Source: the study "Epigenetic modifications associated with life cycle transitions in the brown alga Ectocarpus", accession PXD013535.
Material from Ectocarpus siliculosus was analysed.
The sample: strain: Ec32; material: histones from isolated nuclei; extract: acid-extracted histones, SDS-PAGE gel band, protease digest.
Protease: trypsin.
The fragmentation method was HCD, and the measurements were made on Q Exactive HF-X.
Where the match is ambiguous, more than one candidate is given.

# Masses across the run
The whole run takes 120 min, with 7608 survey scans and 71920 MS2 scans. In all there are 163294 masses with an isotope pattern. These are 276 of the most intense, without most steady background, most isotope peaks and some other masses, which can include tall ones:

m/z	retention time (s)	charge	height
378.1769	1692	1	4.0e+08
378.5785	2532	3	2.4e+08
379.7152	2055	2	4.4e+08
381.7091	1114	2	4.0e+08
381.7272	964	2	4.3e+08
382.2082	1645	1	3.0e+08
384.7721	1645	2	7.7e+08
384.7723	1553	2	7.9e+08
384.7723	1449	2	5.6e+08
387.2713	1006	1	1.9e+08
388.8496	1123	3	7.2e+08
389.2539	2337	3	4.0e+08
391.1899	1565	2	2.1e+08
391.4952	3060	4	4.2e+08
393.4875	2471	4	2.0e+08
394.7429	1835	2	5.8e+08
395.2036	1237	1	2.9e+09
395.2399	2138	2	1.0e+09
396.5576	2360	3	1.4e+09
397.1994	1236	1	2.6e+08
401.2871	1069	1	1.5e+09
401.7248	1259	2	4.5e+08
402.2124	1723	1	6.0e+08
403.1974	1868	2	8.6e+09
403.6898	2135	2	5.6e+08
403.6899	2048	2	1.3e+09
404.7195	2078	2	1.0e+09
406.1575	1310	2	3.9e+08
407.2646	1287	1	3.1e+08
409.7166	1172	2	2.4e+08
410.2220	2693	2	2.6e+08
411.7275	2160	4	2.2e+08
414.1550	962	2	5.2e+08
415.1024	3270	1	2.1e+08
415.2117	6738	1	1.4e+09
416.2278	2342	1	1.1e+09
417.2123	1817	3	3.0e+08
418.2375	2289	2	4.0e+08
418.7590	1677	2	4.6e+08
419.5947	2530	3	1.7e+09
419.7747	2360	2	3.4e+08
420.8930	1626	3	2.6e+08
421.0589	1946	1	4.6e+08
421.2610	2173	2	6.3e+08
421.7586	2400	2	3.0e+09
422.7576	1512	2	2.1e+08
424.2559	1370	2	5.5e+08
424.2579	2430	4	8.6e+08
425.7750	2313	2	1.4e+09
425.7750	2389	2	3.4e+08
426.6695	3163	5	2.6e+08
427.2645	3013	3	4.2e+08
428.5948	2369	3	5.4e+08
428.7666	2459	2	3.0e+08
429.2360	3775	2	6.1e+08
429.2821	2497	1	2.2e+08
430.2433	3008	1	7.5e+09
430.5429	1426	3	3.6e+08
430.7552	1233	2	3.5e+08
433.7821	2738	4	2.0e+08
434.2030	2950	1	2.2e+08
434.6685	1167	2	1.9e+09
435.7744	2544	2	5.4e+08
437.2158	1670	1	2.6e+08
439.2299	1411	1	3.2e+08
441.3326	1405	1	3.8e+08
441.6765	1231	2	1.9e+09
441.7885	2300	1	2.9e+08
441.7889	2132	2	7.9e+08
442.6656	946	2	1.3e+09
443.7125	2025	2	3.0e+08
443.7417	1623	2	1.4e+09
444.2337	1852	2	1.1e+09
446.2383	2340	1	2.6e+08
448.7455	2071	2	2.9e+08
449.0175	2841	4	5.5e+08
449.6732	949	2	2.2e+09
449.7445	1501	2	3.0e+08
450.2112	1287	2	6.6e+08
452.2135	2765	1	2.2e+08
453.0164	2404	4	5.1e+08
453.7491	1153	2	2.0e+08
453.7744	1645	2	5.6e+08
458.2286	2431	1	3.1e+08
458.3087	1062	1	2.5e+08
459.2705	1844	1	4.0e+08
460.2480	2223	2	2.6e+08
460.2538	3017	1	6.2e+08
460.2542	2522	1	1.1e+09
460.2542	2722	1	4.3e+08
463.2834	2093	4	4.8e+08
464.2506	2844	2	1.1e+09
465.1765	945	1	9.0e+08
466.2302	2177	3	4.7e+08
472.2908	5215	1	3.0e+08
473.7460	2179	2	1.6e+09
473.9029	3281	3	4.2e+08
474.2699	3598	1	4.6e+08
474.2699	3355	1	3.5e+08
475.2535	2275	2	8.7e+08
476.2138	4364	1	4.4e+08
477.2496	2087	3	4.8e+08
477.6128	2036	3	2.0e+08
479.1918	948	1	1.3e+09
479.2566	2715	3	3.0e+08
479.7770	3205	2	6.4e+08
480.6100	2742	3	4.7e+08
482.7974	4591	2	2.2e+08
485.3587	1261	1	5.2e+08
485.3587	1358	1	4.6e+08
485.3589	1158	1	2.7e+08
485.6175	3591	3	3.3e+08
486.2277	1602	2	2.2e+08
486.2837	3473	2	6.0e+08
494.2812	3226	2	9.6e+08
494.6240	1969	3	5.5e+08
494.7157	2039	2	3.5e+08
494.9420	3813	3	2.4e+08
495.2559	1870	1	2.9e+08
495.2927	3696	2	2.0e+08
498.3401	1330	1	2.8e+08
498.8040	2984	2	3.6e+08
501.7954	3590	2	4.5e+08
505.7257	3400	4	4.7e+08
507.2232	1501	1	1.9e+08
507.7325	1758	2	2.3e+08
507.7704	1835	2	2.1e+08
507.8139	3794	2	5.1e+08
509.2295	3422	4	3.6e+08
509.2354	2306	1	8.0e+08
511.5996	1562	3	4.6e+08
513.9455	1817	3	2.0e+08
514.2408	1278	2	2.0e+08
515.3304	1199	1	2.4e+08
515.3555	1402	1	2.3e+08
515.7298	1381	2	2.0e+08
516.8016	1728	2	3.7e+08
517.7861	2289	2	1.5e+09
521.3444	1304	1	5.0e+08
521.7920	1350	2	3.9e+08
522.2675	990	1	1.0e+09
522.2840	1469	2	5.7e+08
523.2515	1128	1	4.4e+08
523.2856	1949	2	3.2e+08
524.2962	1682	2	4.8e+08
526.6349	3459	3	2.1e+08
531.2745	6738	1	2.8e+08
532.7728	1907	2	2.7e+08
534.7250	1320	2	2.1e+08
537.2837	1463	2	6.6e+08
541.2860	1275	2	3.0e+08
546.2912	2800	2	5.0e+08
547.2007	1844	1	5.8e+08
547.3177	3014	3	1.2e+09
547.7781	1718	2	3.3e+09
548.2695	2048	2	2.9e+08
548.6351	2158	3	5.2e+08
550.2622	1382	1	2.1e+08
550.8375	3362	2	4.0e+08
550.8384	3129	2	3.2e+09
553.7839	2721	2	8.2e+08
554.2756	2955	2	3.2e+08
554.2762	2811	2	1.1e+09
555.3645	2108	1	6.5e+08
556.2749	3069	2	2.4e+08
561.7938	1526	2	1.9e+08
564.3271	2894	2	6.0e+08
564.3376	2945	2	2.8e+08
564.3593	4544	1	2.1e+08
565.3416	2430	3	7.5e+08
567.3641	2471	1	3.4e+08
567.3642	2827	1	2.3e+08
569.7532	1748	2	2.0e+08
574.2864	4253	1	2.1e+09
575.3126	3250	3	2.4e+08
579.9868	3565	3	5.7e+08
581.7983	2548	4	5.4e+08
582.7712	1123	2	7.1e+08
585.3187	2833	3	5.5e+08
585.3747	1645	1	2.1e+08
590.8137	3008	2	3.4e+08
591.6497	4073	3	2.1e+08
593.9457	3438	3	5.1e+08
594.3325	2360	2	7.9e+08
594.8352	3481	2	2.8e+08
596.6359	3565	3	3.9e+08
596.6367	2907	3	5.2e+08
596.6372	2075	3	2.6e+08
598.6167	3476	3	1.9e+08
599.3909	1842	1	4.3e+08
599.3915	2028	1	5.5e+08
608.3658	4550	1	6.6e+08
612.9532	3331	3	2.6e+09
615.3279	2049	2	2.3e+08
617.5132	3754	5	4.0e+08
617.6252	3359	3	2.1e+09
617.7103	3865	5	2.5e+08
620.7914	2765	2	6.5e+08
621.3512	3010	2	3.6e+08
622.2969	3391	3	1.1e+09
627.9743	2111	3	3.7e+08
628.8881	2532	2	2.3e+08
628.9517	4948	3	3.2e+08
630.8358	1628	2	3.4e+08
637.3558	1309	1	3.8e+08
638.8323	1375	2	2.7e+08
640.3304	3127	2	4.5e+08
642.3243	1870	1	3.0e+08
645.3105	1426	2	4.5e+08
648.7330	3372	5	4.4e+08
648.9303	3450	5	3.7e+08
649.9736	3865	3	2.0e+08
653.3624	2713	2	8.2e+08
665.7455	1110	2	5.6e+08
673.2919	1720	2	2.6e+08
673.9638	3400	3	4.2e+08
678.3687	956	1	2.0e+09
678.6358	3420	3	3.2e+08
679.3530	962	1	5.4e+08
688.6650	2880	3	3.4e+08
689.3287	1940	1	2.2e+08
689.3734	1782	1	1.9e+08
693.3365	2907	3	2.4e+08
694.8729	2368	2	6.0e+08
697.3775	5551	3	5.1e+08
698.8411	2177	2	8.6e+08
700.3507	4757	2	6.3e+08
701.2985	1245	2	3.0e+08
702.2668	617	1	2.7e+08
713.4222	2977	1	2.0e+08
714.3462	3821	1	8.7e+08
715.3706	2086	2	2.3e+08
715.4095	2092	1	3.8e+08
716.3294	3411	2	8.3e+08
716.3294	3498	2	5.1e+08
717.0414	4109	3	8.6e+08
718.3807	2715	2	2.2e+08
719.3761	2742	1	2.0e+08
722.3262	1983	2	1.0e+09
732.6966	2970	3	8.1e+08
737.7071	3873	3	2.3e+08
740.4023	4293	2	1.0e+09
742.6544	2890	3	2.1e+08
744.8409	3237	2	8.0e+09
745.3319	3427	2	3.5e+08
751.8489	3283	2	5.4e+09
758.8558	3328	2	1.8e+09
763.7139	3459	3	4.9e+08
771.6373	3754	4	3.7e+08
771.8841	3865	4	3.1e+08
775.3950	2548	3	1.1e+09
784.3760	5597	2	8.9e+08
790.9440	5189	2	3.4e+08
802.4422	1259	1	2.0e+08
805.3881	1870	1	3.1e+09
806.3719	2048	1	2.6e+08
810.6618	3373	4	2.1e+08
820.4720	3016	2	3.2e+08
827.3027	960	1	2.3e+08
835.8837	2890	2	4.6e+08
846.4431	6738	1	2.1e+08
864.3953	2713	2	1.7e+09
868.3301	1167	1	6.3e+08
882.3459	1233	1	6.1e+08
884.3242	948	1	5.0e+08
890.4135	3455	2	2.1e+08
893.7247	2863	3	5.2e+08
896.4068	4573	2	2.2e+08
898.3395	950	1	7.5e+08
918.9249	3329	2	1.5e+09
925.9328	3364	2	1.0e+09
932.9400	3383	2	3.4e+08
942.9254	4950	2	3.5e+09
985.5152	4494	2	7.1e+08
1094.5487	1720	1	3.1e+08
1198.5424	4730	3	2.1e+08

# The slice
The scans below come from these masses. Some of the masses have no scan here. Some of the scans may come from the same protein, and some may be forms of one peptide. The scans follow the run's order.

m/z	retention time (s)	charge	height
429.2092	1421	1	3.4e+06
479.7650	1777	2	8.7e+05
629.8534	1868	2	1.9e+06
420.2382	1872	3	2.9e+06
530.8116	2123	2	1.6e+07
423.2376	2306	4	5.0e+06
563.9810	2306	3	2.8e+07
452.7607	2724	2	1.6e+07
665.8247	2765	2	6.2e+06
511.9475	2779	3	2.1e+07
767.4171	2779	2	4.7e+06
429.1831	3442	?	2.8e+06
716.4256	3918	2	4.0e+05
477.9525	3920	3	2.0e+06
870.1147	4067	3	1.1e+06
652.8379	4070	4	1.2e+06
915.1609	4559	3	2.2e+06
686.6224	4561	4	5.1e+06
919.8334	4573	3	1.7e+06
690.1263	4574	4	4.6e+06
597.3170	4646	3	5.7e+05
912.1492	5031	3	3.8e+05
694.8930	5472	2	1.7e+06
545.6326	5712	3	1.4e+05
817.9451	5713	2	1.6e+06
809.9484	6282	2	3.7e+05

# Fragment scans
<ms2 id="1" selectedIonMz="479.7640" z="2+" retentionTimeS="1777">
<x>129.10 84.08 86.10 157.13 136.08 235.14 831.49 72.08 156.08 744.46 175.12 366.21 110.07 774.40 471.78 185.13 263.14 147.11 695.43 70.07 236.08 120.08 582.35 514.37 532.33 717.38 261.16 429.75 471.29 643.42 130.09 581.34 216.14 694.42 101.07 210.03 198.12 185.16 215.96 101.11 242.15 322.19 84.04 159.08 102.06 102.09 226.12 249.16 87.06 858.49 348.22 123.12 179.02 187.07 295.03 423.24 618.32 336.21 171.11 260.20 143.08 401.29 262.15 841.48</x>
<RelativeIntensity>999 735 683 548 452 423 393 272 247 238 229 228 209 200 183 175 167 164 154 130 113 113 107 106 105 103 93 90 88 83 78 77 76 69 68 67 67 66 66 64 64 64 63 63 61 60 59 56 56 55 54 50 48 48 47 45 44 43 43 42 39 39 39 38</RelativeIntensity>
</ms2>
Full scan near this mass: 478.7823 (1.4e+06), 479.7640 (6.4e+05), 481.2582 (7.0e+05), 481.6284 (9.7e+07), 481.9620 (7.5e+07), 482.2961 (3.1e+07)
Ion assignments: 72.08 [immonium V], 84.04 [immonium E-H2O], 84.08 [immonium K-NH3], 86.10 [immonium L/I], 101.11 [immonium K], 102.06 [immonium E], 129.10 [y1-H2O], 130.09 [y1-NH3], 147.11 [y1], 157.13 [a2], 185.13 [b2], 242.15 [b3], 366.21 [b5-H2O], 717.38 [y7], 774.40 [y8]
Sequence: ALGAAAEVEK - very low, 35%
Source protein: Large ribosomal subunit protein uL4 C-terminal domain-containing protein (Esi_0454_0002, D7G1N6), if the peptide is right

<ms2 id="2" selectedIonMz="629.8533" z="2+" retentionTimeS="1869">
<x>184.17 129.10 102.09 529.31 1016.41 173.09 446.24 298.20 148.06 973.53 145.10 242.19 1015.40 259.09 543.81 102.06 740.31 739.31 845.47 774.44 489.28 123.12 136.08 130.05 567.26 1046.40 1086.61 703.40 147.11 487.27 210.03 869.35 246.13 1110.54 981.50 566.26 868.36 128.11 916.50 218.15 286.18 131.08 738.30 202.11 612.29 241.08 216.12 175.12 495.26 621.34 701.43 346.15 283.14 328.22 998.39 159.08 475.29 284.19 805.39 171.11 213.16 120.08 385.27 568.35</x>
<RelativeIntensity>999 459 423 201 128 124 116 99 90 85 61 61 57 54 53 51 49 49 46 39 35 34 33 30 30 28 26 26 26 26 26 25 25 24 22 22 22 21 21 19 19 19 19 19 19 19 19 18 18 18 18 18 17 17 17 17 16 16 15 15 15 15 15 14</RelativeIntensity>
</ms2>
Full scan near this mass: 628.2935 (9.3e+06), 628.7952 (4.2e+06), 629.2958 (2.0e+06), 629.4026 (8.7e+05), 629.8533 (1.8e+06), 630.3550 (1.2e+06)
Ion assignments: 102.06 [immonium E], 129.10 [y1-H2O], 145.10 [a2], 147.11 [y1], 173.09 [b2], 218.15 [y2], 286.18 [b3], 475.29 [y4], 487.27 [y10++], 543.81 [y11++], 621.34 [p-NH3++], 703.40 [y6], 774.44 [y7], 845.47 [y8], 916.50 [y9], 973.53 [y10], 1086.61 [y11]
Sequence: TALGAAAEVEKAK - fairly high, 90%
Source protein: Large ribosomal subunit protein uL4 C-terminal domain-containing protein (Esi_0454_0002, D7G1N6)

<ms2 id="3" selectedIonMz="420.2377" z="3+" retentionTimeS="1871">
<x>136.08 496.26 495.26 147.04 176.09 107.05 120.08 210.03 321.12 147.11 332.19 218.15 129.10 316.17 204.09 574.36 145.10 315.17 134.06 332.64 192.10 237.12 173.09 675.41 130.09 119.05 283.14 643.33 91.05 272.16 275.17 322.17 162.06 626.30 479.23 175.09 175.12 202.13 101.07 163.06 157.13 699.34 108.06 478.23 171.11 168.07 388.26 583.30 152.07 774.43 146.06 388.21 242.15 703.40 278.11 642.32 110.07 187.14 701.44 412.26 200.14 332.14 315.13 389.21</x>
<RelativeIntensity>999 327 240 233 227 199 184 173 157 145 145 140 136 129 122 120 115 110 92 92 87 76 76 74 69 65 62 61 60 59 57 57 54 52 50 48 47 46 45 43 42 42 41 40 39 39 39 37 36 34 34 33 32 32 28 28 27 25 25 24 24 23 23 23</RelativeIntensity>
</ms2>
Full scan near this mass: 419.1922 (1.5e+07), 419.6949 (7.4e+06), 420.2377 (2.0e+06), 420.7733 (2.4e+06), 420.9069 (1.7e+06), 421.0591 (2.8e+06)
Same neutral mass as scan 2, at another charge and at about the same time. The peaks in common include that scan's b2, y1, y2, y6 and y7.
Ion assignments: 129.10 [y1-H2O], 130.09 [y1-NH3], 145.10 [a2], 147.11 [y1], 173.09 [b2], 200.14 [y2-H2O], 218.15 [y2], 574.36 [y5], 703.40 [y6], 774.43 [y7]
Sequence: TALGAAAEVEKAK - fairly high, 90%
Source protein: Large ribosomal subunit protein uL4 C-terminal domain-containing protein (Esi_0454_0002, D7G1N6)

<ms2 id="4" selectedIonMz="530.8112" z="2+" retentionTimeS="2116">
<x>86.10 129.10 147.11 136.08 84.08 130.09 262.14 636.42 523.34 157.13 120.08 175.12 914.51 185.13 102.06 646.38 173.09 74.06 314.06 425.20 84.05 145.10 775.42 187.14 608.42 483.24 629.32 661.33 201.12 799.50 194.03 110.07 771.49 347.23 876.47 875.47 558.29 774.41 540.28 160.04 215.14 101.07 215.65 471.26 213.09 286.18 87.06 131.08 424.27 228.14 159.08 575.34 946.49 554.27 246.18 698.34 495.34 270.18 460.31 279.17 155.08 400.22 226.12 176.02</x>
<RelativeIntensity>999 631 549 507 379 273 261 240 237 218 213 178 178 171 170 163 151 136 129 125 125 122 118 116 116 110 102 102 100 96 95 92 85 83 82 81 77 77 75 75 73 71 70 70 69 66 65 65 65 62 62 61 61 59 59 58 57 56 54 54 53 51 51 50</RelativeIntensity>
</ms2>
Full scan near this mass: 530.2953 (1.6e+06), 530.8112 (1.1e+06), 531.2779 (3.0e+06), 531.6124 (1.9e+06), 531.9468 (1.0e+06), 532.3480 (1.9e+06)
Ion assignments: 84.08 [immonium K-NH3], 86.10 [immonium L/I], 129.10 [y1-H2O], 130.09 [y1-NH3], 136.08 [immonium Y], 147.11 [y1], 262.14 [y2], 424.27 [b4], 425.20 [y3], 495.34 [a5], 523.34 [b5], 608.42 [a6], 636.42 [b6], 914.51 [b8]
Sequence: RGPLVIYDK - high, 98%
Source protein: Large ribosomal subunit protein uL4 C-terminal domain-containing protein (Esi_0454_0002, D7G1N6)
Looks chimeric with: IATLTEHFK (2+), giving 185.13 [b2], 286.18 [b3], 661.33 [y5], 774.41 [y6], 875.47 [y7]

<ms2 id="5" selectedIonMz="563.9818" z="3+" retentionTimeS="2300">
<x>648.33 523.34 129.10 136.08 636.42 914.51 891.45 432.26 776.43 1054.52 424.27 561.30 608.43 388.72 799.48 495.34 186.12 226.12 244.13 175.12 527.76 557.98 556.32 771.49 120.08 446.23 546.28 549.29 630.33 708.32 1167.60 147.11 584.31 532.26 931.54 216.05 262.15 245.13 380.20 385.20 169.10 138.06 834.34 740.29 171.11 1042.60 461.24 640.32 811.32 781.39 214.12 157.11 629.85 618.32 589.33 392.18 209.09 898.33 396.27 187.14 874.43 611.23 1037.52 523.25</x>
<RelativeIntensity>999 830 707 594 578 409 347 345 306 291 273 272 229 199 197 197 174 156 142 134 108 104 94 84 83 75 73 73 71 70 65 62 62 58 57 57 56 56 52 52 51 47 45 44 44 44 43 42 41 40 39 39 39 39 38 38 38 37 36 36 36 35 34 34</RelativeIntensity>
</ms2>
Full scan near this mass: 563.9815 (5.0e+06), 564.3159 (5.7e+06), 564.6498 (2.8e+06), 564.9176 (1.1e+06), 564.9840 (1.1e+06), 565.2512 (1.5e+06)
Compared with scan 4, this peptide measures about 629.32 Da heavier. The peaks in common include that scan's b4, b5, b6 and b8. Moved by the same mass: scan 4's y1 to 776.43 (y7 here), y2 to 891.45 (y8 here), y3 to 1054.52 (y9 here).
Ion assignments: 136.08 [immonium Y], 157.11 [y1-H2O], 171.11 [internal GI], 175.12 [y1], 244.13 [internal DK], 245.13 [y2-NH3], 262.15 [y2], 380.20 [y7-NH3++], 388.72 [y7++], 392.18 [internal IYD], 396.27 [a4], 424.27 [b4], 432.26 [y4], 446.23 [y8++], 495.34 [a5], 523.34 [b5], 527.76 [y9++], 556.32 [b10-H2O++], 557.98 [p-H2O+++], 561.30 [y5], 584.31 [y10++], 608.43 [a6], 629.85 [b11++], 636.42 [b6], 648.33 [y6], 771.49 [a7], 776.43 [y7], 799.48 [b7], 874.43 [y8-NH3], 891.45 [y8], 914.51 [b8], 1042.60 [b9], 1054.52 [y9], 1167.60 [y10]
Sequence: RGPLVIYDKSEGISR - high, 99%
Source protein: Large ribosomal subunit protein uL4 C-terminal domain-containing protein (Esi_0454_0002, D7G1N6)

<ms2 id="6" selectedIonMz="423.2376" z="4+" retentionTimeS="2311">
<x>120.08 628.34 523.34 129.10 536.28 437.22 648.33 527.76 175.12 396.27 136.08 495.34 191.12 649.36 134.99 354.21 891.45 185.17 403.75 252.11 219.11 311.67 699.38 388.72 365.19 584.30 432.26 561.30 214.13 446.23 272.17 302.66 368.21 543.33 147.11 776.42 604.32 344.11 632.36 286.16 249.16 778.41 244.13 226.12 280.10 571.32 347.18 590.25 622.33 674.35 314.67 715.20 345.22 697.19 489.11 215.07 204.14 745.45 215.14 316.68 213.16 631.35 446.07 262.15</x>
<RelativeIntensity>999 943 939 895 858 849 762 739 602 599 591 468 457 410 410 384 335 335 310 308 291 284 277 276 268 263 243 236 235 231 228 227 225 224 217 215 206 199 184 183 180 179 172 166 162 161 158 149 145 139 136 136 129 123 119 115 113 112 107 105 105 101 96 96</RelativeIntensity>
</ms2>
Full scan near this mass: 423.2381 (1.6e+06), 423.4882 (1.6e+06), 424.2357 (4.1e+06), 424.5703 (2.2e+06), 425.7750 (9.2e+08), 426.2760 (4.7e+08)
Same neutral mass as scan 5, in a different charge state and at about the same time. The peaks in common include scan 5's y5, y6, y7, y7++, y8, y8++, y9++ and y10++.
Ion assignments: 136.08 [immonium Y], 175.12 [y1], 214.13 [b2], 262.15 [y2], 388.72 [y7++], 432.26 [y4], 446.23 [y8++], 495.34 [a5], 523.34 [b5], 527.76 [y9++], 561.30 [y5], 584.30 [y10++], 648.33 [y6], 776.42 [y7], 891.45 [y8]
Sequence: RGPLVIYDKSEGISR - high, 99%
Source protein: Large ribosomal subunit protein uL4 C-terminal domain-containing protein (Esi_0454_0002, D7G1N6)
Looks chimeric with: HNIKEIVFDR (3+), giving 252.11 [b2], 365.19 [b3], 437.22 [y3], 536.28 [y4], 622.33 [b5], 778.41 [y6]

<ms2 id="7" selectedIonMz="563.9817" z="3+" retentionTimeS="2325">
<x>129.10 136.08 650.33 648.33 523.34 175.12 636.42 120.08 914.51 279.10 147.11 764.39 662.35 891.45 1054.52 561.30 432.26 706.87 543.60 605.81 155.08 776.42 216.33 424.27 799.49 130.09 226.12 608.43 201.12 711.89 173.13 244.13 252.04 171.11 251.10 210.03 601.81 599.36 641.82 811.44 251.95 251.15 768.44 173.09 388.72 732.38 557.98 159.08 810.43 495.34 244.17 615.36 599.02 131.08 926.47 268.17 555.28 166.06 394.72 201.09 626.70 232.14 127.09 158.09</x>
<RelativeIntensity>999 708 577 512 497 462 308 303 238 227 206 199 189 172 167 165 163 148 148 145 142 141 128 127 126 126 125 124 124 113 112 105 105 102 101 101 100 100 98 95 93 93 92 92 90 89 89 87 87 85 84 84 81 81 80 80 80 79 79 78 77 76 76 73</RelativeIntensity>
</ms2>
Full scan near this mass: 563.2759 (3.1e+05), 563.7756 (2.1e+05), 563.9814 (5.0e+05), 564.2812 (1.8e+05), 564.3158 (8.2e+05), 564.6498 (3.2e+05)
Same precursor as scan 5 and at about the same time. Shared peaks include scan 5's y1, y4, y5, y6, y7, y7++, y8 and y9.
Ion assignments: 136.08 [immonium Y], 158.09 [y1-NH3], 175.12 [y1], 268.17 [internal GPL], 388.72 [y7++], 424.27 [b4], 432.26 [y4], 523.34 [b5], 557.98 [p-H2O+++], 561.30 [y5], 636.42 [b6], 648.33 [y6], 776.42 [y7], 799.49 [b7], 891.45 [y8], 914.51 [b8], 1054.52 [y9]
Sequence: RGPLVIYDKSEGISR - high, 99%
Source protein: Large ribosomal subunit protein uL4 C-terminal domain-containing protein (Esi_0454_0002, D7G1N6)

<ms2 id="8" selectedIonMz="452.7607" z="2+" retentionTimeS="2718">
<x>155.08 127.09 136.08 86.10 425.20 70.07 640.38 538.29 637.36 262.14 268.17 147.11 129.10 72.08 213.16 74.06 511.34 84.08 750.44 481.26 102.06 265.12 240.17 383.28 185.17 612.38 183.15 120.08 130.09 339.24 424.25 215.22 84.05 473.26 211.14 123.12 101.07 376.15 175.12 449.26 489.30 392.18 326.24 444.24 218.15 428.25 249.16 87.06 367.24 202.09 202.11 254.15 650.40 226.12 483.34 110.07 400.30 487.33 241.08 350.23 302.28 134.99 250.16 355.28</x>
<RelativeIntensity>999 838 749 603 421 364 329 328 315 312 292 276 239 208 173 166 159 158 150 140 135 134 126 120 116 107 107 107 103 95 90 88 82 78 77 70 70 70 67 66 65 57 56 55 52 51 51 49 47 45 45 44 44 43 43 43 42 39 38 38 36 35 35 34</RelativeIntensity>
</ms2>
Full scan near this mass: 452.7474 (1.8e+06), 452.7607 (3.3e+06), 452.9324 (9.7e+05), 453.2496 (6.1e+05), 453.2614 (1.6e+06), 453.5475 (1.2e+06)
Compared with scan 4, this peptide measures about 156.10 Da lighter. The peaks in common include that scan's y1, y2 and y3. Shifted by that mass: that scan's b4 to 268.17 (b3 here), b5 to 367.24 (b4 here).
Ion assignments: 70.07 [immonium P], 72.08 [immonium V], 84.08 [immonium K-NH3], 86.10 [immonium L/I], 127.09 [a2], 129.10 [y1-H2O], 130.09 [y1-NH3], 136.08 [immonium Y], 147.11 [y1], 155.08 [b2], 183.15 [internal PL-CO], 185.17 [internal LV-CO], 211.14 [internal PL], 213.16 [internal LV], 240.17 [a3], 250.16 [b3-H2O], 262.14 [y2], 268.17 [b3], 326.24 [internal LVI], 339.24 [a4], 367.24 [b4], 392.18 [internal IYD], 424.25 [y7++], 425.20 [y3], 538.29 [y4], 637.36 [y5], 750.44 [y6]
Sequence: GPLVIYDK - high, 99%
Source protein: Large ribosomal subunit protein uL4 C-terminal domain-containing protein (Esi_0454_0002, D7G1N6)

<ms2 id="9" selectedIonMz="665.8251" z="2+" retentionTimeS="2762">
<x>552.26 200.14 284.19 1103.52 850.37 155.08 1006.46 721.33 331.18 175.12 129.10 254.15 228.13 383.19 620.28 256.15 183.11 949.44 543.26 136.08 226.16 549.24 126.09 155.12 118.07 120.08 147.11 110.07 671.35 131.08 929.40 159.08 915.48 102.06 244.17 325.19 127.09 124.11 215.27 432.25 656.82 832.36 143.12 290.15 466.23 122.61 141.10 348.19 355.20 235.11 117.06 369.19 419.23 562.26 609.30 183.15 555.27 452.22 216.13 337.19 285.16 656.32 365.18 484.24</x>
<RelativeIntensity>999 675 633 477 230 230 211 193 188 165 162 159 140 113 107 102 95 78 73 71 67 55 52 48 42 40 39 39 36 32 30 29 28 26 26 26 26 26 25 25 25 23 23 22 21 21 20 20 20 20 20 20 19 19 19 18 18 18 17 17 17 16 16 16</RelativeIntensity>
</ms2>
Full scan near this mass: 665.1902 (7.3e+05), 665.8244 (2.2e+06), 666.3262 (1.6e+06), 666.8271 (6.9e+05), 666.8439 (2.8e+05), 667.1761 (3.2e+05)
Ion assignments: 102.06 [immonium E], 127.09 [internal PG-CO], 155.08 [internal PG], 175.12 [y1], 200.14 [a2], 228.13 [b2], 254.15 [internal PGV], 290.15 [y2], 325.19 [b3], 365.18 [b4-NH3], 383.19 [internal PGVE], 484.24 [internal PGVET], 543.26 [y10-H2O++], 549.24 [y4], 552.26 [y10++], 555.27 [internal PGVETA], 620.28 [y5], 656.82 [p-H2O++], 721.33 [y6], 832.36 [y7-H2O], 850.37 [y7], 949.44 [y8], 1006.46 [y9], 1103.52 [y10]
Sequence: NLPGVETAC[Carbamidomethyl]VDR - high, 99%
Source protein: Large ribosomal subunit protein uL4 C-terminal domain-containing protein (Esi_0454_0002, D7G1N6)

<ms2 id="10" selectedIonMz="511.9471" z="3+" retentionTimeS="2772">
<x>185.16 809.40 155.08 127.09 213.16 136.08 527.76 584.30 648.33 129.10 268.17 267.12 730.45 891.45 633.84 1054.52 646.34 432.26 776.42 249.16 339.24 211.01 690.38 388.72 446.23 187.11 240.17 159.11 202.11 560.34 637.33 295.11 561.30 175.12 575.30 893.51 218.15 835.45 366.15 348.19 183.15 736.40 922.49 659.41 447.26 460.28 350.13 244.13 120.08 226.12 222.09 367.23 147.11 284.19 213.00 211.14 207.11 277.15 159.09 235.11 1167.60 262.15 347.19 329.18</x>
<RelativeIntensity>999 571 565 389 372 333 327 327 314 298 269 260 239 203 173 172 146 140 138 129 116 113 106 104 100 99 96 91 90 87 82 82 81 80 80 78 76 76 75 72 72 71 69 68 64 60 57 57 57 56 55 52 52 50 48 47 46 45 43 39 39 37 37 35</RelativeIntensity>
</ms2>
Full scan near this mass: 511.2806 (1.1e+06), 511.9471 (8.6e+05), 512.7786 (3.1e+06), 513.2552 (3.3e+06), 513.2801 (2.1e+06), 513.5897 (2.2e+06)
Compared with scan 6, this peptide measures about 156.10 Da lighter. The peaks in common include scan 6's y5, y6, y7, y7++, y8, y8++, y9++ and y10++. Shifted by that mass: scan 6's b5 to 367.23 (b4 here).
Ion assignments: 127.09 [a2], 136.08 [immonium Y], 155.08 [b2], 175.12 [y1], 183.15 [internal PL-CO], 185.16 [internal LV-CO], 211.14 [internal PL], 213.16 [internal LV], 240.17 [a3], 244.13 [internal DK], 249.16 [internal IY-CO], 262.15 [y2], 268.17 [b3], 277.15 [internal IY], 339.24 [a4], 367.23 [b4], 388.72 [y7++], 432.26 [y4], 446.23 [y8++], 527.76 [y9++], 561.30 [y5], 575.30 [y10-H2O++], 584.30 [y10++], 633.84 [y11++], 648.33 [y6], 690.38 [y12++], 776.42 [y7], 891.45 [y8], 1054.52 [y9], 1167.60 [y10]
Sequence: GPLVIYDKSEGISR - high, 99%
Source protein: Large ribosomal subunit protein uL4 C-terminal domain-containing protein (Esi_0454_0002, D7G1N6)
Looks chimeric with: MYAVIVSGGK (2+), giving 147.11 [y1], 295.11 [b2], 348.19 [y4], 366.15 [b3], 447.26 [y5], 560.34 [y6], 659.41 [y7], 730.45 [y8], 893.51 [y9]

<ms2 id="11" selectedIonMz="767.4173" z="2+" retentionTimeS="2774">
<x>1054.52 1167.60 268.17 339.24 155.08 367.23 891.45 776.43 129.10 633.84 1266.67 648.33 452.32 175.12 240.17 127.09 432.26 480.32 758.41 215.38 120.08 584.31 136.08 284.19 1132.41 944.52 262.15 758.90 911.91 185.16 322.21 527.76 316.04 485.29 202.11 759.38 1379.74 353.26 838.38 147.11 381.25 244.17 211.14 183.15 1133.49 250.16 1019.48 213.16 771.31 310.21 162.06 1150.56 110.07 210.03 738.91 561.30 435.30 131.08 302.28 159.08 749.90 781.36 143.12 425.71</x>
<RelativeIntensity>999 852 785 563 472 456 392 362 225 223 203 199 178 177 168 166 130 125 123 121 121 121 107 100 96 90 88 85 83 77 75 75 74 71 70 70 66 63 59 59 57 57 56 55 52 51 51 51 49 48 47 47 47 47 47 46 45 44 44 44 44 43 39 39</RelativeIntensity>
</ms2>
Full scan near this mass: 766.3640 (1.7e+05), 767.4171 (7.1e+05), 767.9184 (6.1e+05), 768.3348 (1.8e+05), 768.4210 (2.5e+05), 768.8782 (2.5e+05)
Same neutral mass as scan 10, at another charge and at about the same time. Shared peaks include scan 10's y6, y7, y8, y9, y9++, y10, y10++ and y11++.
Ion assignments: 127.09 [a2], 136.08 [immonium Y], 155.08 [b2], 175.12 [y1], 183.15 [internal PL-CO], 185.16 [internal LV-CO], 211.14 [internal PL], 213.16 [internal LV], 240.17 [a3], 250.16 [b3-H2O], 262.15 [y2], 268.17 [b3], 310.21 [internal PLV], 339.24 [a4], 367.23 [b4], 432.26 [y4], 452.32 [a5], 480.32 [b5], 527.76 [y9++], 561.30 [y5], 584.31 [y10++], 633.84 [y11++], 648.33 [y6], 738.91 [y13++], 758.41 [b7], 758.90 [p-NH3++], 776.43 [y7], 891.45 [y8], 1054.52 [y9], 1167.60 [y10], 1266.67 [y11], 1379.74 [y12]
Sequence: GPLVIYDKSEGISR - high, 99%
Source protein: Large ribosomal subunit protein uL4 C-terminal domain-containing protein (Esi_0454_0002, D7G1N6)

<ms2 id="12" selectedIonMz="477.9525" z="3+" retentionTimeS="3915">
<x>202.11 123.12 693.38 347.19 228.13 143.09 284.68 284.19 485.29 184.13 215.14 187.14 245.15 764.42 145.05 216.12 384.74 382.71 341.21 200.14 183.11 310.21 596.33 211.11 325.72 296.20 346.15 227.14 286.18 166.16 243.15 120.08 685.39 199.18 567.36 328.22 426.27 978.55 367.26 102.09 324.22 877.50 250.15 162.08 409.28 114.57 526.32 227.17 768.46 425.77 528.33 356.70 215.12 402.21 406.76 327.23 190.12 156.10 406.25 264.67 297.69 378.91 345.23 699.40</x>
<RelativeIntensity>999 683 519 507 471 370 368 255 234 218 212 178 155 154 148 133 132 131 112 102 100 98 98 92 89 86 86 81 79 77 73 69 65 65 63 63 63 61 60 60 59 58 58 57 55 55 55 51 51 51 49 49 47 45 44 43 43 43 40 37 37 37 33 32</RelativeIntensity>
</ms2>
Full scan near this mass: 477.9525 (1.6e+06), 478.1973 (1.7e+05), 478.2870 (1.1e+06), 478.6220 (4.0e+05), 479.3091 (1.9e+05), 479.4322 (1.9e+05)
Ion assignments: 200.14 [a2], 211.11 [b2-NH3], 215.12 [y2-NH3], 228.13 [b2], 286.18 [internal TLA], 310.21 [internal LLT-H2O], 328.22 [internal LLT], 341.21 [b3], 345.23 [y3], 347.19 [y7++], 382.71 [y8++], 596.33 [y6], 693.38 [y7], 764.42 [y8], 877.50 [y9], 978.55 [y10]
Sequence: LNLLTLAPGGHIGR - high, 99%
Source protein: Large ribosomal subunit protein uL4 C-terminal domain-containing protein (Esi_0454_0002, D7G1N6)

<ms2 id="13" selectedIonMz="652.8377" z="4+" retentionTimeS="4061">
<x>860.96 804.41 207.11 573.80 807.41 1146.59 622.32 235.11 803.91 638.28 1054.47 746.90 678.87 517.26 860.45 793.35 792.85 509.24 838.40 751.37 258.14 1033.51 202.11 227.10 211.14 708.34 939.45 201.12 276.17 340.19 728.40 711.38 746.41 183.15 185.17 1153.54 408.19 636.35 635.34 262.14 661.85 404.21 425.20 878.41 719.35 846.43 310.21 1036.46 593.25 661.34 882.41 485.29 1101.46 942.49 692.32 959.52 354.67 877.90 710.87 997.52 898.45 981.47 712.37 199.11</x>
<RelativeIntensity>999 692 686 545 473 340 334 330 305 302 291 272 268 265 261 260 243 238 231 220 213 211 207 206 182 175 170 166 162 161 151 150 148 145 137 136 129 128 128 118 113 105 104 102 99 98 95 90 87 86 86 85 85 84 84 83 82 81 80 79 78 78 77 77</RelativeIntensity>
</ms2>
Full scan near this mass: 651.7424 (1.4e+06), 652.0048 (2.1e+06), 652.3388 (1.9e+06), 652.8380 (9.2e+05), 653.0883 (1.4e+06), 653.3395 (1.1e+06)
Ion assignments: 310.21 [internal PLV], 340.19 [internal PEL], 354.67 [b6++], 404.21 [b7++], 408.19 [y3], 509.24 [y4], 517.26 [b9++], 573.80 [b10++], 622.32 [b11++], 638.28 [y5], 678.87 [b12++], 708.34 [b6], 728.40 [b13++], 751.37 [y6], 807.41 [b7], 838.40 [y7], 939.45 [y8], 942.49 [y17-NH3++], 1033.51 [b9], 1036.46 [y9-H2O], 1054.47 [y9], 1146.59 [b10], 1153.54 [y10]
Sequence: GHRVEEVPELPLVVDTSLETC[Propionamide]SK - medium, 75%
Source protein: Large ribosomal subunit protein uL4 C-terminal domain-containing protein (Esi_0454_0002, D7G1N6), if the peptide is right

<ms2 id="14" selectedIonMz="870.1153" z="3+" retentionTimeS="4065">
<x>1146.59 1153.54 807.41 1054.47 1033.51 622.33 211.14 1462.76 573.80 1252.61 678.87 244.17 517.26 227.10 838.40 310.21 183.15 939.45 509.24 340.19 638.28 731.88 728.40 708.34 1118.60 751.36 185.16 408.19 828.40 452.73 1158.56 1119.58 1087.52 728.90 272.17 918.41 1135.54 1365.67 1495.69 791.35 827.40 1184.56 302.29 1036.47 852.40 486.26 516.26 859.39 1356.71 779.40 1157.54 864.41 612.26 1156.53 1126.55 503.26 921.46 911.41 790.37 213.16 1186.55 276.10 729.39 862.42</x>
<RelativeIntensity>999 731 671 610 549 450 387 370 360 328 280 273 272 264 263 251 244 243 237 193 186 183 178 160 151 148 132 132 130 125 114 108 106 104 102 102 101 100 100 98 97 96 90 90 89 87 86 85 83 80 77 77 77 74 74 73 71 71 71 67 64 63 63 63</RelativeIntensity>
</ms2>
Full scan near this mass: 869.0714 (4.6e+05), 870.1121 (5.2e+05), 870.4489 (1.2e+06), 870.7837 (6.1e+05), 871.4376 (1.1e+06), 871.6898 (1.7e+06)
Ion assignments: 183.15 [internal LP-CO], 185.16 [internal LV-CO], 211.14 [internal LP], 213.16 [internal LV], 227.10 [internal PE], 276.10 [internal TC[Propionamide]], 310.21 [internal PLV], 340.19 [internal PEL], 408.19 [y3], 452.73 [b8++], 509.24 [y4], 517.26 [b9++], 573.80 [b10++], 622.33 [b11++], 638.28 [y5], 678.87 [b12++], 708.34 [b6], 728.40 [b13++], 731.88 [y13++], 751.36 [y6], 807.41 [b7], 838.40 [y7], 939.45 [y8], 1033.51 [b9], 1054.47 [y9], 1118.60 [a10], 1135.54 [y10-H2O], 1146.59 [b10], 1153.54 [y10], 1252.61 [y11], 1462.76 [y13]
Sequence: GHRVEEVPELPLVVDTSLETC[Propionamide]SK - medium, 75%
Source protein: Large ribosomal subunit protein uL4 C-terminal domain-containing protein (Esi_0454_0002, D7G1N6), if the peptide is right

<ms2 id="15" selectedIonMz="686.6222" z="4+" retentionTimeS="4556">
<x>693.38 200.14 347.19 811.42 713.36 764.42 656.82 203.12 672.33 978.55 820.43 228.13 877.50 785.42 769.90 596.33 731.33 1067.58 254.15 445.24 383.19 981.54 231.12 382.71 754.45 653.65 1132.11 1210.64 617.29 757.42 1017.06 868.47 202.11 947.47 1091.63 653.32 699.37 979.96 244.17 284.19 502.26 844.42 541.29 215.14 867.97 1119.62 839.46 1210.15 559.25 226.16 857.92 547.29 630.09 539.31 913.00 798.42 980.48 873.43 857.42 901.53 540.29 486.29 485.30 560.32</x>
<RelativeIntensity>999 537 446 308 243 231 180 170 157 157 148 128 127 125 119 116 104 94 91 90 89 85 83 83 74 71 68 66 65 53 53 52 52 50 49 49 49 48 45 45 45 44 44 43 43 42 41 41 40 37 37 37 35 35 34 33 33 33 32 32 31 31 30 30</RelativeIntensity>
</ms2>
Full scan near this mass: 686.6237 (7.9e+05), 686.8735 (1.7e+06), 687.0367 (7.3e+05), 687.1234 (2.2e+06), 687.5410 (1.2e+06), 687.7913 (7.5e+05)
Relative to scan 12, the neutral mass is about 1311.62 Da heavier. Shared peaks include that scan's y6, y7, y7++, y8, y8++, y9 and y10.
Ion assignments: 200.14 [a2], 215.14 [internal LT], 228.13 [b2], 254.15 [internal PGV], 347.19 [y7++], 382.71 [y8++], 383.19 [internal PGVE], 539.31 [y5], 596.33 [y6], 656.82 [b12++], 693.38 [y7], 713.36 [b13++], 764.42 [y8], 839.46 [y24+++], 877.50 [y9], 901.53 [y17++], 978.55 [y10], 981.54 [y18++], 1017.06 [y19++], 1067.58 [y20++], 1091.63 [y11], 1132.11 [y21++], 1210.15 [y23++], 1210.64 [y23++ M+1]
Sequence: NLPGVETAC[Carbamidomethyl]VDRLNLLTLAPGGHIGR - high, 99%
Source protein: Large ribosomal subunit protein uL4 C-terminal domain-containing protein (Esi_0454_0002, D7G1N6)
Looks chimeric with: SREDALLPM[Oxidation]YLQVAHEFADLHDR (4+), giving 540.29 [y4], 559.25 [b5], 672.33 [b6], 785.42 [b7]

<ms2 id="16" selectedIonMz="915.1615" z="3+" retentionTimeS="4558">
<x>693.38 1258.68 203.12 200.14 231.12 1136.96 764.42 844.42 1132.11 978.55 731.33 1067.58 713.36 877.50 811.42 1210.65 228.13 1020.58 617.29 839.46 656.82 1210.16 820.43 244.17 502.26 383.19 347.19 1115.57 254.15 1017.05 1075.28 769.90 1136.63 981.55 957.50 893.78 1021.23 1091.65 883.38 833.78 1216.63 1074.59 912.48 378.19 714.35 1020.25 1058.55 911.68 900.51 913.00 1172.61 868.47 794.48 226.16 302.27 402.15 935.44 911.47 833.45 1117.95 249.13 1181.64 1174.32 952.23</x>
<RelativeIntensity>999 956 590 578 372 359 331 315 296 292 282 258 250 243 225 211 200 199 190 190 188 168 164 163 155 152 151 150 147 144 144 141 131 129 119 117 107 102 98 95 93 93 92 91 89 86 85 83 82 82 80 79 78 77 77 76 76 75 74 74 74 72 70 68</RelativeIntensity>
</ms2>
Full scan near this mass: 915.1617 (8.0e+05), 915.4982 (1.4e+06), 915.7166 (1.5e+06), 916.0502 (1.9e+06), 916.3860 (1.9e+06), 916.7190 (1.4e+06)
The same neutral mass as scan 15, in a different charge state and at about the same time. Shared peaks include that scan's y10, y11, y18++, y19++, y20++, y21++, y23++ and y24+++.
Ion assignments: 200.14 [a2], 228.13 [b2], 254.15 [internal PGV], 347.19 [y7++], 383.19 [internal PGVE], 656.82 [b12++], 693.38 [y7], 713.36 [b13++], 764.42 [y8], 794.48 [y15++], 839.46 [y24+++], 877.50 [y9], 978.55 [y10], 981.55 [y18++], 1017.05 [y19++], 1067.58 [y20++], 1074.59 [b20++], 1091.65 [y11], 1132.11 [y21++], 1172.61 [y22-H2O++], 1181.64 [y22++], 1210.16 [y23++], 1258.68 [y24++]
Sequence: NLPGVETAC[Carbamidomethyl]VDRLNLLTLAPGGHIGR - high, 99%
Source protein: Large ribosomal subunit protein uL4 C-terminal domain-containing protein (Esi_0454_0002, D7G1N6)

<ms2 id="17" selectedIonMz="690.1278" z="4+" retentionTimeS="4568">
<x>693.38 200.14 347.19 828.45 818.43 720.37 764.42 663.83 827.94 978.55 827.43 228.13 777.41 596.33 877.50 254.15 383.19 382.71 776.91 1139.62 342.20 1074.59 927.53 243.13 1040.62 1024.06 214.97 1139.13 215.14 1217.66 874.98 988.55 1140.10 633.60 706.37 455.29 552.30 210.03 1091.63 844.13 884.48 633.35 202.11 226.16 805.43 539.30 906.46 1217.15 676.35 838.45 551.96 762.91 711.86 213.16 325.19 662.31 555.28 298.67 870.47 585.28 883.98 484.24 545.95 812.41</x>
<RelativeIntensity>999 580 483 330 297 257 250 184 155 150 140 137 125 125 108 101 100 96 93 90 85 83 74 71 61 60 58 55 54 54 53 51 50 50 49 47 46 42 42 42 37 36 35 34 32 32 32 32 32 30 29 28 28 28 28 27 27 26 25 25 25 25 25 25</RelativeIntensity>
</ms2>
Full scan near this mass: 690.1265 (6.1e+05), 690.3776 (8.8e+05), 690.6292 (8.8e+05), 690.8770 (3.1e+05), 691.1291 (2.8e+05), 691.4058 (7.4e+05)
Compared with scan 16, this peptide measures about 14.02 Da heavier. Recurring here: scan 16's b2, y7, y7++, y8, y9, y10 and y11. Moved by the same mass, divided by the ion's charge: scan 16's b12++ to 663.83, b13++ to 720.37, y18++ to 988.55, y19++ to 1024.06, y20++ to 1074.59.
Ion assignments: 200.14 [a2], 215.14 [internal LT], 228.13 [b2], 254.15 [internal PGV], 298.67 [y6++], 325.19 [b3], 347.19 [y7++], 382.71 [y8++], 383.19 [internal PGVE], 484.24 [internal PGVET], 539.30 [y5], 555.28 [internal PGVETA], 596.33 [y6], 633.35 [y24++++], 633.60 [y24++++ M+1], 663.83 [b12++], 676.35 [y7-NH3], 693.38 [y7], 711.86 [b13-NH3++], 720.37 [b13++], 764.42 [y8], 844.13 [y24+++], 877.50 [y9], 978.55 [y10], 988.55 [y18++], 1024.06 [y19++], 1074.59 [y20++], 1091.63 [y11], 1139.13 [y21++], 1139.62 [y21++ M+1], 1217.15 [y23++], 1217.66 [y23++ M+1]
Sequence: NLPGVETAC[Carbamidomethyl]VDR[Methyl]LNLLTLAPGGHIGR - high, 98%
Source protein: Large ribosomal subunit protein uL4 C-terminal domain-containing protein (Esi_0454_0002, D7G1N6)

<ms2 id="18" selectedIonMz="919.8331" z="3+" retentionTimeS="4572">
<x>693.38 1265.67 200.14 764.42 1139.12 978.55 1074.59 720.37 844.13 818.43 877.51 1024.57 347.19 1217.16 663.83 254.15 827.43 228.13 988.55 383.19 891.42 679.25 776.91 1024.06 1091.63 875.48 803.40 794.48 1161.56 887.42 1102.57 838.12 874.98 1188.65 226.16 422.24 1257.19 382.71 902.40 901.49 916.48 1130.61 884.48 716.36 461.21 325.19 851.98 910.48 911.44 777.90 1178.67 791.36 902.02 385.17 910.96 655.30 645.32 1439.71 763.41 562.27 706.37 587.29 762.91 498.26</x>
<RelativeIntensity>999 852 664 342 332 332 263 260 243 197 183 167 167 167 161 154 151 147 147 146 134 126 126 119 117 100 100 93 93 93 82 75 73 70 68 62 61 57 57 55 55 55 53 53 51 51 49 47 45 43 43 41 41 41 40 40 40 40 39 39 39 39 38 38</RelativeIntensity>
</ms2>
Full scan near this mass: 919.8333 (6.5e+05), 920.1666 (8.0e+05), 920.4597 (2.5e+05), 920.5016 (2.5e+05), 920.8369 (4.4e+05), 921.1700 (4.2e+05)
The same neutral mass as scan 17, in a different charge state and at about the same time. The peaks in common include scan 17's y10, y11, y18++, y19++, y20++, y21++, y23++ and y24+++.
Ion assignments: 200.14 [a2], 228.13 [b2], 254.15 [internal PGV], 325.19 [b3], 347.19 [y7++], 382.71 [y8++], 383.19 [internal PGVE], 663.83 [b12++], 693.38 [y7], 720.37 [b13++], 764.42 [y8], 844.13 [y24+++], 877.51 [y9], 978.55 [y10], 988.55 [y18++], 1024.06 [y19++], 1024.57 [y19++ M+1], 1074.59 [y20++], 1091.63 [y11], 1130.61 [y21-NH3++], 1139.12 [y21++], 1188.65 [y22++], 1217.16 [y23++], 1257.19 [y24-NH3++], 1265.67 [y24++]
Sequence: NLPGVETAC[Carbamidomethyl]VDR[Methyl]LNLLTLAPGGHIGR - high, 98%
Source protein: Large ribosomal subunit protein uL4 C-terminal domain-containing protein (Esi_0454_0002, D7G1N6)

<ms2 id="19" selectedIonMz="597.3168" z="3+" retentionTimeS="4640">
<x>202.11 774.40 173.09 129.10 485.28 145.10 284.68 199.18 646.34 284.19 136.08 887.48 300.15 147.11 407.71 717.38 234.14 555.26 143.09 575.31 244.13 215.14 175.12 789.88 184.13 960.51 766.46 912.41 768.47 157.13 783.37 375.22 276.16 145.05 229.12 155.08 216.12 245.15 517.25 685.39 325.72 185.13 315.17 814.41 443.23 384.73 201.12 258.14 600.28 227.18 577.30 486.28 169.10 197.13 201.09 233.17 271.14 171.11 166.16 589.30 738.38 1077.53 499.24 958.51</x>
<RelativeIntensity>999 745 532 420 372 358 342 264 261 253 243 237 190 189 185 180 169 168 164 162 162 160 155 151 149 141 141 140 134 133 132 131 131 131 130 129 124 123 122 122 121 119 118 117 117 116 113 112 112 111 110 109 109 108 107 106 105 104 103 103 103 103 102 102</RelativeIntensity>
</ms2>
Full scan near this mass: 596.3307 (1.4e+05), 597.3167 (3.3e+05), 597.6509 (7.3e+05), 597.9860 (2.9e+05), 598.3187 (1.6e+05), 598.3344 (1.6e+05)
Ion assignments: 129.10 [y1-H2O], 145.10 [a2], 147.11 [y1], 155.08 [b2-H2O], 173.09 [b2], 244.13 [b3], 258.14 [y2-H2O], 271.14 [internal GAAA], 276.16 [y2], 300.15 [internal AEV], 315.17 [b4], 375.22 [y3], 517.25 [b6], 575.31 [y5], 600.28 [b7-H2O], 646.34 [y6], 717.38 [y7], 774.40 [y8], 814.41 [b9-H2O], 887.48 [y9], 958.51 [y10]
Sequence: TAAAMATLTALGAAAEVEK - high, 99%
Source protein: Large ribosomal subunit protein uL4 C-terminal domain-containing protein (Esi_0454_0002, D7G1N6)

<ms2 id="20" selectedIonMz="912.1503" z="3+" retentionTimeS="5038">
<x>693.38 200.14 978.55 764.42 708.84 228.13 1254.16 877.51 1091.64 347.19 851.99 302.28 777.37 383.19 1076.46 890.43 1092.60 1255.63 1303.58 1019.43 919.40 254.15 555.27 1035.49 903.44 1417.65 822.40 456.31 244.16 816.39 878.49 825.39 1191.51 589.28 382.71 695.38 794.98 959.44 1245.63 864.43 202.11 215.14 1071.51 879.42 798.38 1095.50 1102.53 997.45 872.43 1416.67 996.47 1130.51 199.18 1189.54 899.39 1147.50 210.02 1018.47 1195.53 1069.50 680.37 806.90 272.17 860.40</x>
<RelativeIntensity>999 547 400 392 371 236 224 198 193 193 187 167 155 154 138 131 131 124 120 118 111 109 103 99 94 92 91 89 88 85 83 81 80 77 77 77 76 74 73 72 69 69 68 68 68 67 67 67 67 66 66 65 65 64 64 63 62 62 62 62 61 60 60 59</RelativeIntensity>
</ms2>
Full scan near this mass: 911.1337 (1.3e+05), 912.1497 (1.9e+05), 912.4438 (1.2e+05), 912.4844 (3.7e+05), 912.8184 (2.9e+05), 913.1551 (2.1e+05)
Ion assignments: 200.14 [a2], 215.14 [internal LT], 228.13 [b2], 254.15 [internal PGV], 347.19 [y7++], 382.71 [y8++], 383.19 [internal PGVE], 693.38 [y7], 708.84 [b13++], 764.42 [y8], 822.40 [b15++], 851.99 [y16++], 877.51 [y9], 978.55 [y10], 1091.64 [y11], 1147.50 [b11], 1245.63 [y24-NH3++], 1254.16 [y24++], 1303.58 [b12], 1416.67 [b13]
Sequence: NLPGVETAC[Trioxidation]VDRLNLLTLAPGGHIGR - very low, 35%
Source protein: Large ribosomal subunit protein uL4 C-terminal domain-containing protein (Esi_0454_0002, D7G1N6), if the peptide is right

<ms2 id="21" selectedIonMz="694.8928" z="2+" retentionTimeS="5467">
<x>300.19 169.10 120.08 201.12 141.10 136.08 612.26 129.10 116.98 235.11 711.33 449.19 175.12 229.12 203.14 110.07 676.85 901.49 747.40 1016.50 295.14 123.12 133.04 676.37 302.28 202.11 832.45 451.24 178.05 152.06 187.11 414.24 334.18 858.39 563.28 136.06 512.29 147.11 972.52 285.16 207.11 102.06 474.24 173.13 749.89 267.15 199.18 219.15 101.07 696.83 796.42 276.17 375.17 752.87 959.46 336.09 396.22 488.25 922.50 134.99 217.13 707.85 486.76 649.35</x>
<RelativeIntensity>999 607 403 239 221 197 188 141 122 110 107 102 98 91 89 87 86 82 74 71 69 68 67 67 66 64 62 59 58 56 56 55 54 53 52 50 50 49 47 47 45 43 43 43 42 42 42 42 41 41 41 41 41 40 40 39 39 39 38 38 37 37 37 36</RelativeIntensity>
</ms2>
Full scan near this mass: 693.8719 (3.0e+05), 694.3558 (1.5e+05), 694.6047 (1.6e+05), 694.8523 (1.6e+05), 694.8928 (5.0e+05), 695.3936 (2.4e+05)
Ion assignments: 136.08 [immonium Y], 203.14 [y2], 207.11 [a2], 235.11 [b2], 300.19 [y3], 334.18 [b3], 474.24 [b5-H2O], 563.28 [b6], 676.37 [b7], 747.40 [b8], 972.52 [b11-H2O]
Sequence: YAVASALAATAVPAL - high, 99%
Source protein: Large ribosomal subunit protein uL4 C-terminal domain-containing protein (Esi_0454_0002, D7G1N6)

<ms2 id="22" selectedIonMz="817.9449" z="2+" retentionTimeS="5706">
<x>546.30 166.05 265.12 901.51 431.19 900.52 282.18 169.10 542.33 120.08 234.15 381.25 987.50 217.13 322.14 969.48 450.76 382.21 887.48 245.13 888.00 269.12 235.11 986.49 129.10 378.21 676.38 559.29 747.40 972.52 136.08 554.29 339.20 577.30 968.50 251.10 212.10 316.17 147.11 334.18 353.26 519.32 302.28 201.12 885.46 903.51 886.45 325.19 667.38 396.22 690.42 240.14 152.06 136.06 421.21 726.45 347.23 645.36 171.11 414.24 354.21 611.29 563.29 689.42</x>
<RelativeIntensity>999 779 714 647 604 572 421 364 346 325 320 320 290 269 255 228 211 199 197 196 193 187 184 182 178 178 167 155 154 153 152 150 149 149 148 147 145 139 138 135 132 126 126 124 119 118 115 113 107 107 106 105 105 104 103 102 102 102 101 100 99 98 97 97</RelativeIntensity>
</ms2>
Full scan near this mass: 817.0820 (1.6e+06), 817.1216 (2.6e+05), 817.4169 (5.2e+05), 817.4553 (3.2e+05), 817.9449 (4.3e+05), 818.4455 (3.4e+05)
Against scan 21, this peptide measures about 246.10 Da heavier. The peaks in common include that scan's b2, b3, b6 and b8. Moved by the same mass: scan 21's y3 to 546.30 (y5 here).
Ion assignments: 136.08 [immonium Y], 166.05 [y1], 201.12 [y2-CH4SO], 235.11 [b2], 265.12 [y2], 282.18 [internal PAL], 316.17 [b3-H2O], 334.18 [b3], 339.20 [internal AVPA], 378.21 [y3], 381.25 [internal VPAL], 546.30 [y5], 563.29 [b6], 645.36 [y6], 747.40 [b8], 972.52 [b11-H2O]
Sequence: YAVASALAATAVPALVM[Oxidation] - high, 99%
Source protein: Large ribosomal subunit protein uL4 C-terminal domain-containing protein (Esi_0454_0002, D7G1N6)

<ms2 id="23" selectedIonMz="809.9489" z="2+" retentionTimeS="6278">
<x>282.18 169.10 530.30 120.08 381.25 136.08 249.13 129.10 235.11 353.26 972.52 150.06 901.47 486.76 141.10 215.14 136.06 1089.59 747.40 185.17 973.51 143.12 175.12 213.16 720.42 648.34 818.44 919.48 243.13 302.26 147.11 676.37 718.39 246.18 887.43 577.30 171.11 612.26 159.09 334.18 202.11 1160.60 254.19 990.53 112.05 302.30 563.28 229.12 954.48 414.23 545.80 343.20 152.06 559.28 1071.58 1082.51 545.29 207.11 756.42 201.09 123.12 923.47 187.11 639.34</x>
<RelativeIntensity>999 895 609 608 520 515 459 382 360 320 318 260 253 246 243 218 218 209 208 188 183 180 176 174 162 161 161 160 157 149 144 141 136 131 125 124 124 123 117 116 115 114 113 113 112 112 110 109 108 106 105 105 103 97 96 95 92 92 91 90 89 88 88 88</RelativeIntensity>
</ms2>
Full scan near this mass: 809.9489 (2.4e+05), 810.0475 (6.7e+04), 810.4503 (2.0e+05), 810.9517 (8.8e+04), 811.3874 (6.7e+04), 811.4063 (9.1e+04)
Relative to scan 22, the neutral mass is about 15.99 Da lighter. Shared peaks include scan 22's b2, b3, b6 and b8. Shifted by that mass: scan 22's y1 to 150.06, y2 to 249.13, y5 to 530.30.
Ion assignments: 136.08 [immonium Y], 150.06 [y1], 207.11 [a2], 235.11 [b2], 249.13 [y2], 282.18 [internal PAL], 334.18 [b3], 343.20 [internal ASAL], 381.25 [internal VPAL], 530.30 [y5], 563.28 [b6], 676.37 [b7], 747.40 [b8], 818.44 [b9], 901.47 [b10-H2O], 919.48 [b10], 972.52 [b11-H2O], 990.53 [b11], 1071.58 [b12-H2O], 1089.59 [b12]
Sequence: YAVASALAATAVPALVM - high, 99%
Source protein: Large ribosomal subunit protein uL4 C-terminal domain-containing protein (Esi_0454_0002, D7G1N6)

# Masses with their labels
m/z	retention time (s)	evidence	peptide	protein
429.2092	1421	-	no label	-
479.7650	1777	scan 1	ALGAAAEVEK (only a guess)	Large ribosomal subunit protein uL4 C-terminal domain-containing protein (D7G1N6), if the peptide is right
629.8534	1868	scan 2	TALGAAAEVEKAK	Large ribosomal subunit protein uL4 C-terminal domain-containing protein (D7G1N6)
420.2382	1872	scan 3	TALGAAAEVEKAK	Large ribosomal subunit protein uL4 C-terminal domain-containing protein (D7G1N6)
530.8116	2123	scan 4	RGPLVIYDK	Large ribosomal subunit protein uL4 C-terminal domain-containing protein (D7G1N6)
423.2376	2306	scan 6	RGPLVIYDKSEGISR	Large ribosomal subunit protein uL4 C-terminal domain-containing protein (D7G1N6)
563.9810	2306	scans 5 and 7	RGPLVIYDKSEGISR	Large ribosomal subunit protein uL4 C-terminal domain-containing protein (D7G1N6)
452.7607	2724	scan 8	GPLVIYDK	Large ribosomal subunit protein uL4 C-terminal domain-containing protein (D7G1N6)
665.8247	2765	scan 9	NLPGVETAC[Carbamidomethyl]VDR	Large ribosomal subunit protein uL4 C-terminal domain-containing protein (D7G1N6)
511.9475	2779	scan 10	GPLVIYDKSEGISR	Large ribosomal subunit protein uL4 C-terminal domain-containing protein (D7G1N6)
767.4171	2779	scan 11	GPLVIYDKSEGISR	Large ribosomal subunit protein uL4 C-terminal domain-containing protein (D7G1N6)
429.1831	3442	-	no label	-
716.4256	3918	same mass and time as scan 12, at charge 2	LNLLTLAPGGHIGR	Large ribosomal subunit protein uL4 C-terminal domain-containing protein (D7G1N6)
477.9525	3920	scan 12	LNLLTLAPGGHIGR	Large ribosomal subunit protein uL4 C-terminal domain-containing protein (D7G1N6)
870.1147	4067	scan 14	GHRVEEVPELPLVVDTSLETC[Propionamide]SK (uncertain)	Large ribosomal subunit protein uL4 C-terminal domain-containing protein (D7G1N6), if the peptide is right
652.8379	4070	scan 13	GHRVEEVPELPLVVDTSLETC[Propionamide]SK (uncertain)	Large ribosomal subunit protein uL4 C-terminal domain-containing protein (D7G1N6), if the peptide is right
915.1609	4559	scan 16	NLPGVETAC[Carbamidomethyl]VDRLNLLTLAPGGHIGR	Large ribosomal subunit protein uL4 C-terminal domain-containing protein (D7G1N6)
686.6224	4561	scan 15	NLPGVETAC[Carbamidomethyl]VDRLNLLTLAPGGHIGR	Large ribosomal subunit protein uL4 C-terminal domain-containing protein (D7G1N6)
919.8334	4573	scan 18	NLPGVETAC[Carbamidomethyl]VDR[Methyl]LNLLTLAPGGHIGR	Large ribosomal subunit protein uL4 C-terminal domain-containing protein (D7G1N6)
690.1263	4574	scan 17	NLPGVETAC[Carbamidomethyl]VDR[Methyl]LNLLTLAPGGHIGR	Large ribosomal subunit protein uL4 C-terminal domain-containing protein (D7G1N6)
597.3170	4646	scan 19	TAAAMATLTALGAAAEVEK	Large ribosomal subunit protein uL4 C-terminal domain-containing protein (D7G1N6)
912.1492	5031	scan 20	NLPGVETAC[Trioxidation]VDRLNLLTLAPGGHIGR (only a guess)	Large ribosomal subunit protein uL4 C-terminal domain-containing protein (D7G1N6), if the peptide is right
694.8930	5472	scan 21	YAVASALAATAVPAL	Large ribosomal subunit protein uL4 C-terminal domain-containing protein (D7G1N6)
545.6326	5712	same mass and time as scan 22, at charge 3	YAVASALAATAVPALVM[Oxidation]	Large ribosomal subunit protein uL4 C-terminal domain-containing protein (D7G1N6)
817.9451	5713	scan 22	YAVASALAATAVPALVM[Oxidation]	Large ribosomal subunit protein uL4 C-terminal domain-containing protein (D7G1N6)
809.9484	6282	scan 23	YAVASALAATAVPALVM	Large ribosomal subunit protein uL4 C-terminal domain-containing protein (D7G1N6)

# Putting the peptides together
- Scans 2, 3, 4, 5, 6, 7, 8, 9, 10, 11, 12, 15, 16, 17, 18, 19, 21, 22 and 23: 11 peptides of Large ribosomal subunit protein uL4 C-terminal domain-containing protein (Esi_0454_0002, D7G1N6). These scans cover residues 120-136, 162-182, 203-217 and 221-246 of its 379 residues. Scans 1, 13, 14 and 20 may belong here too.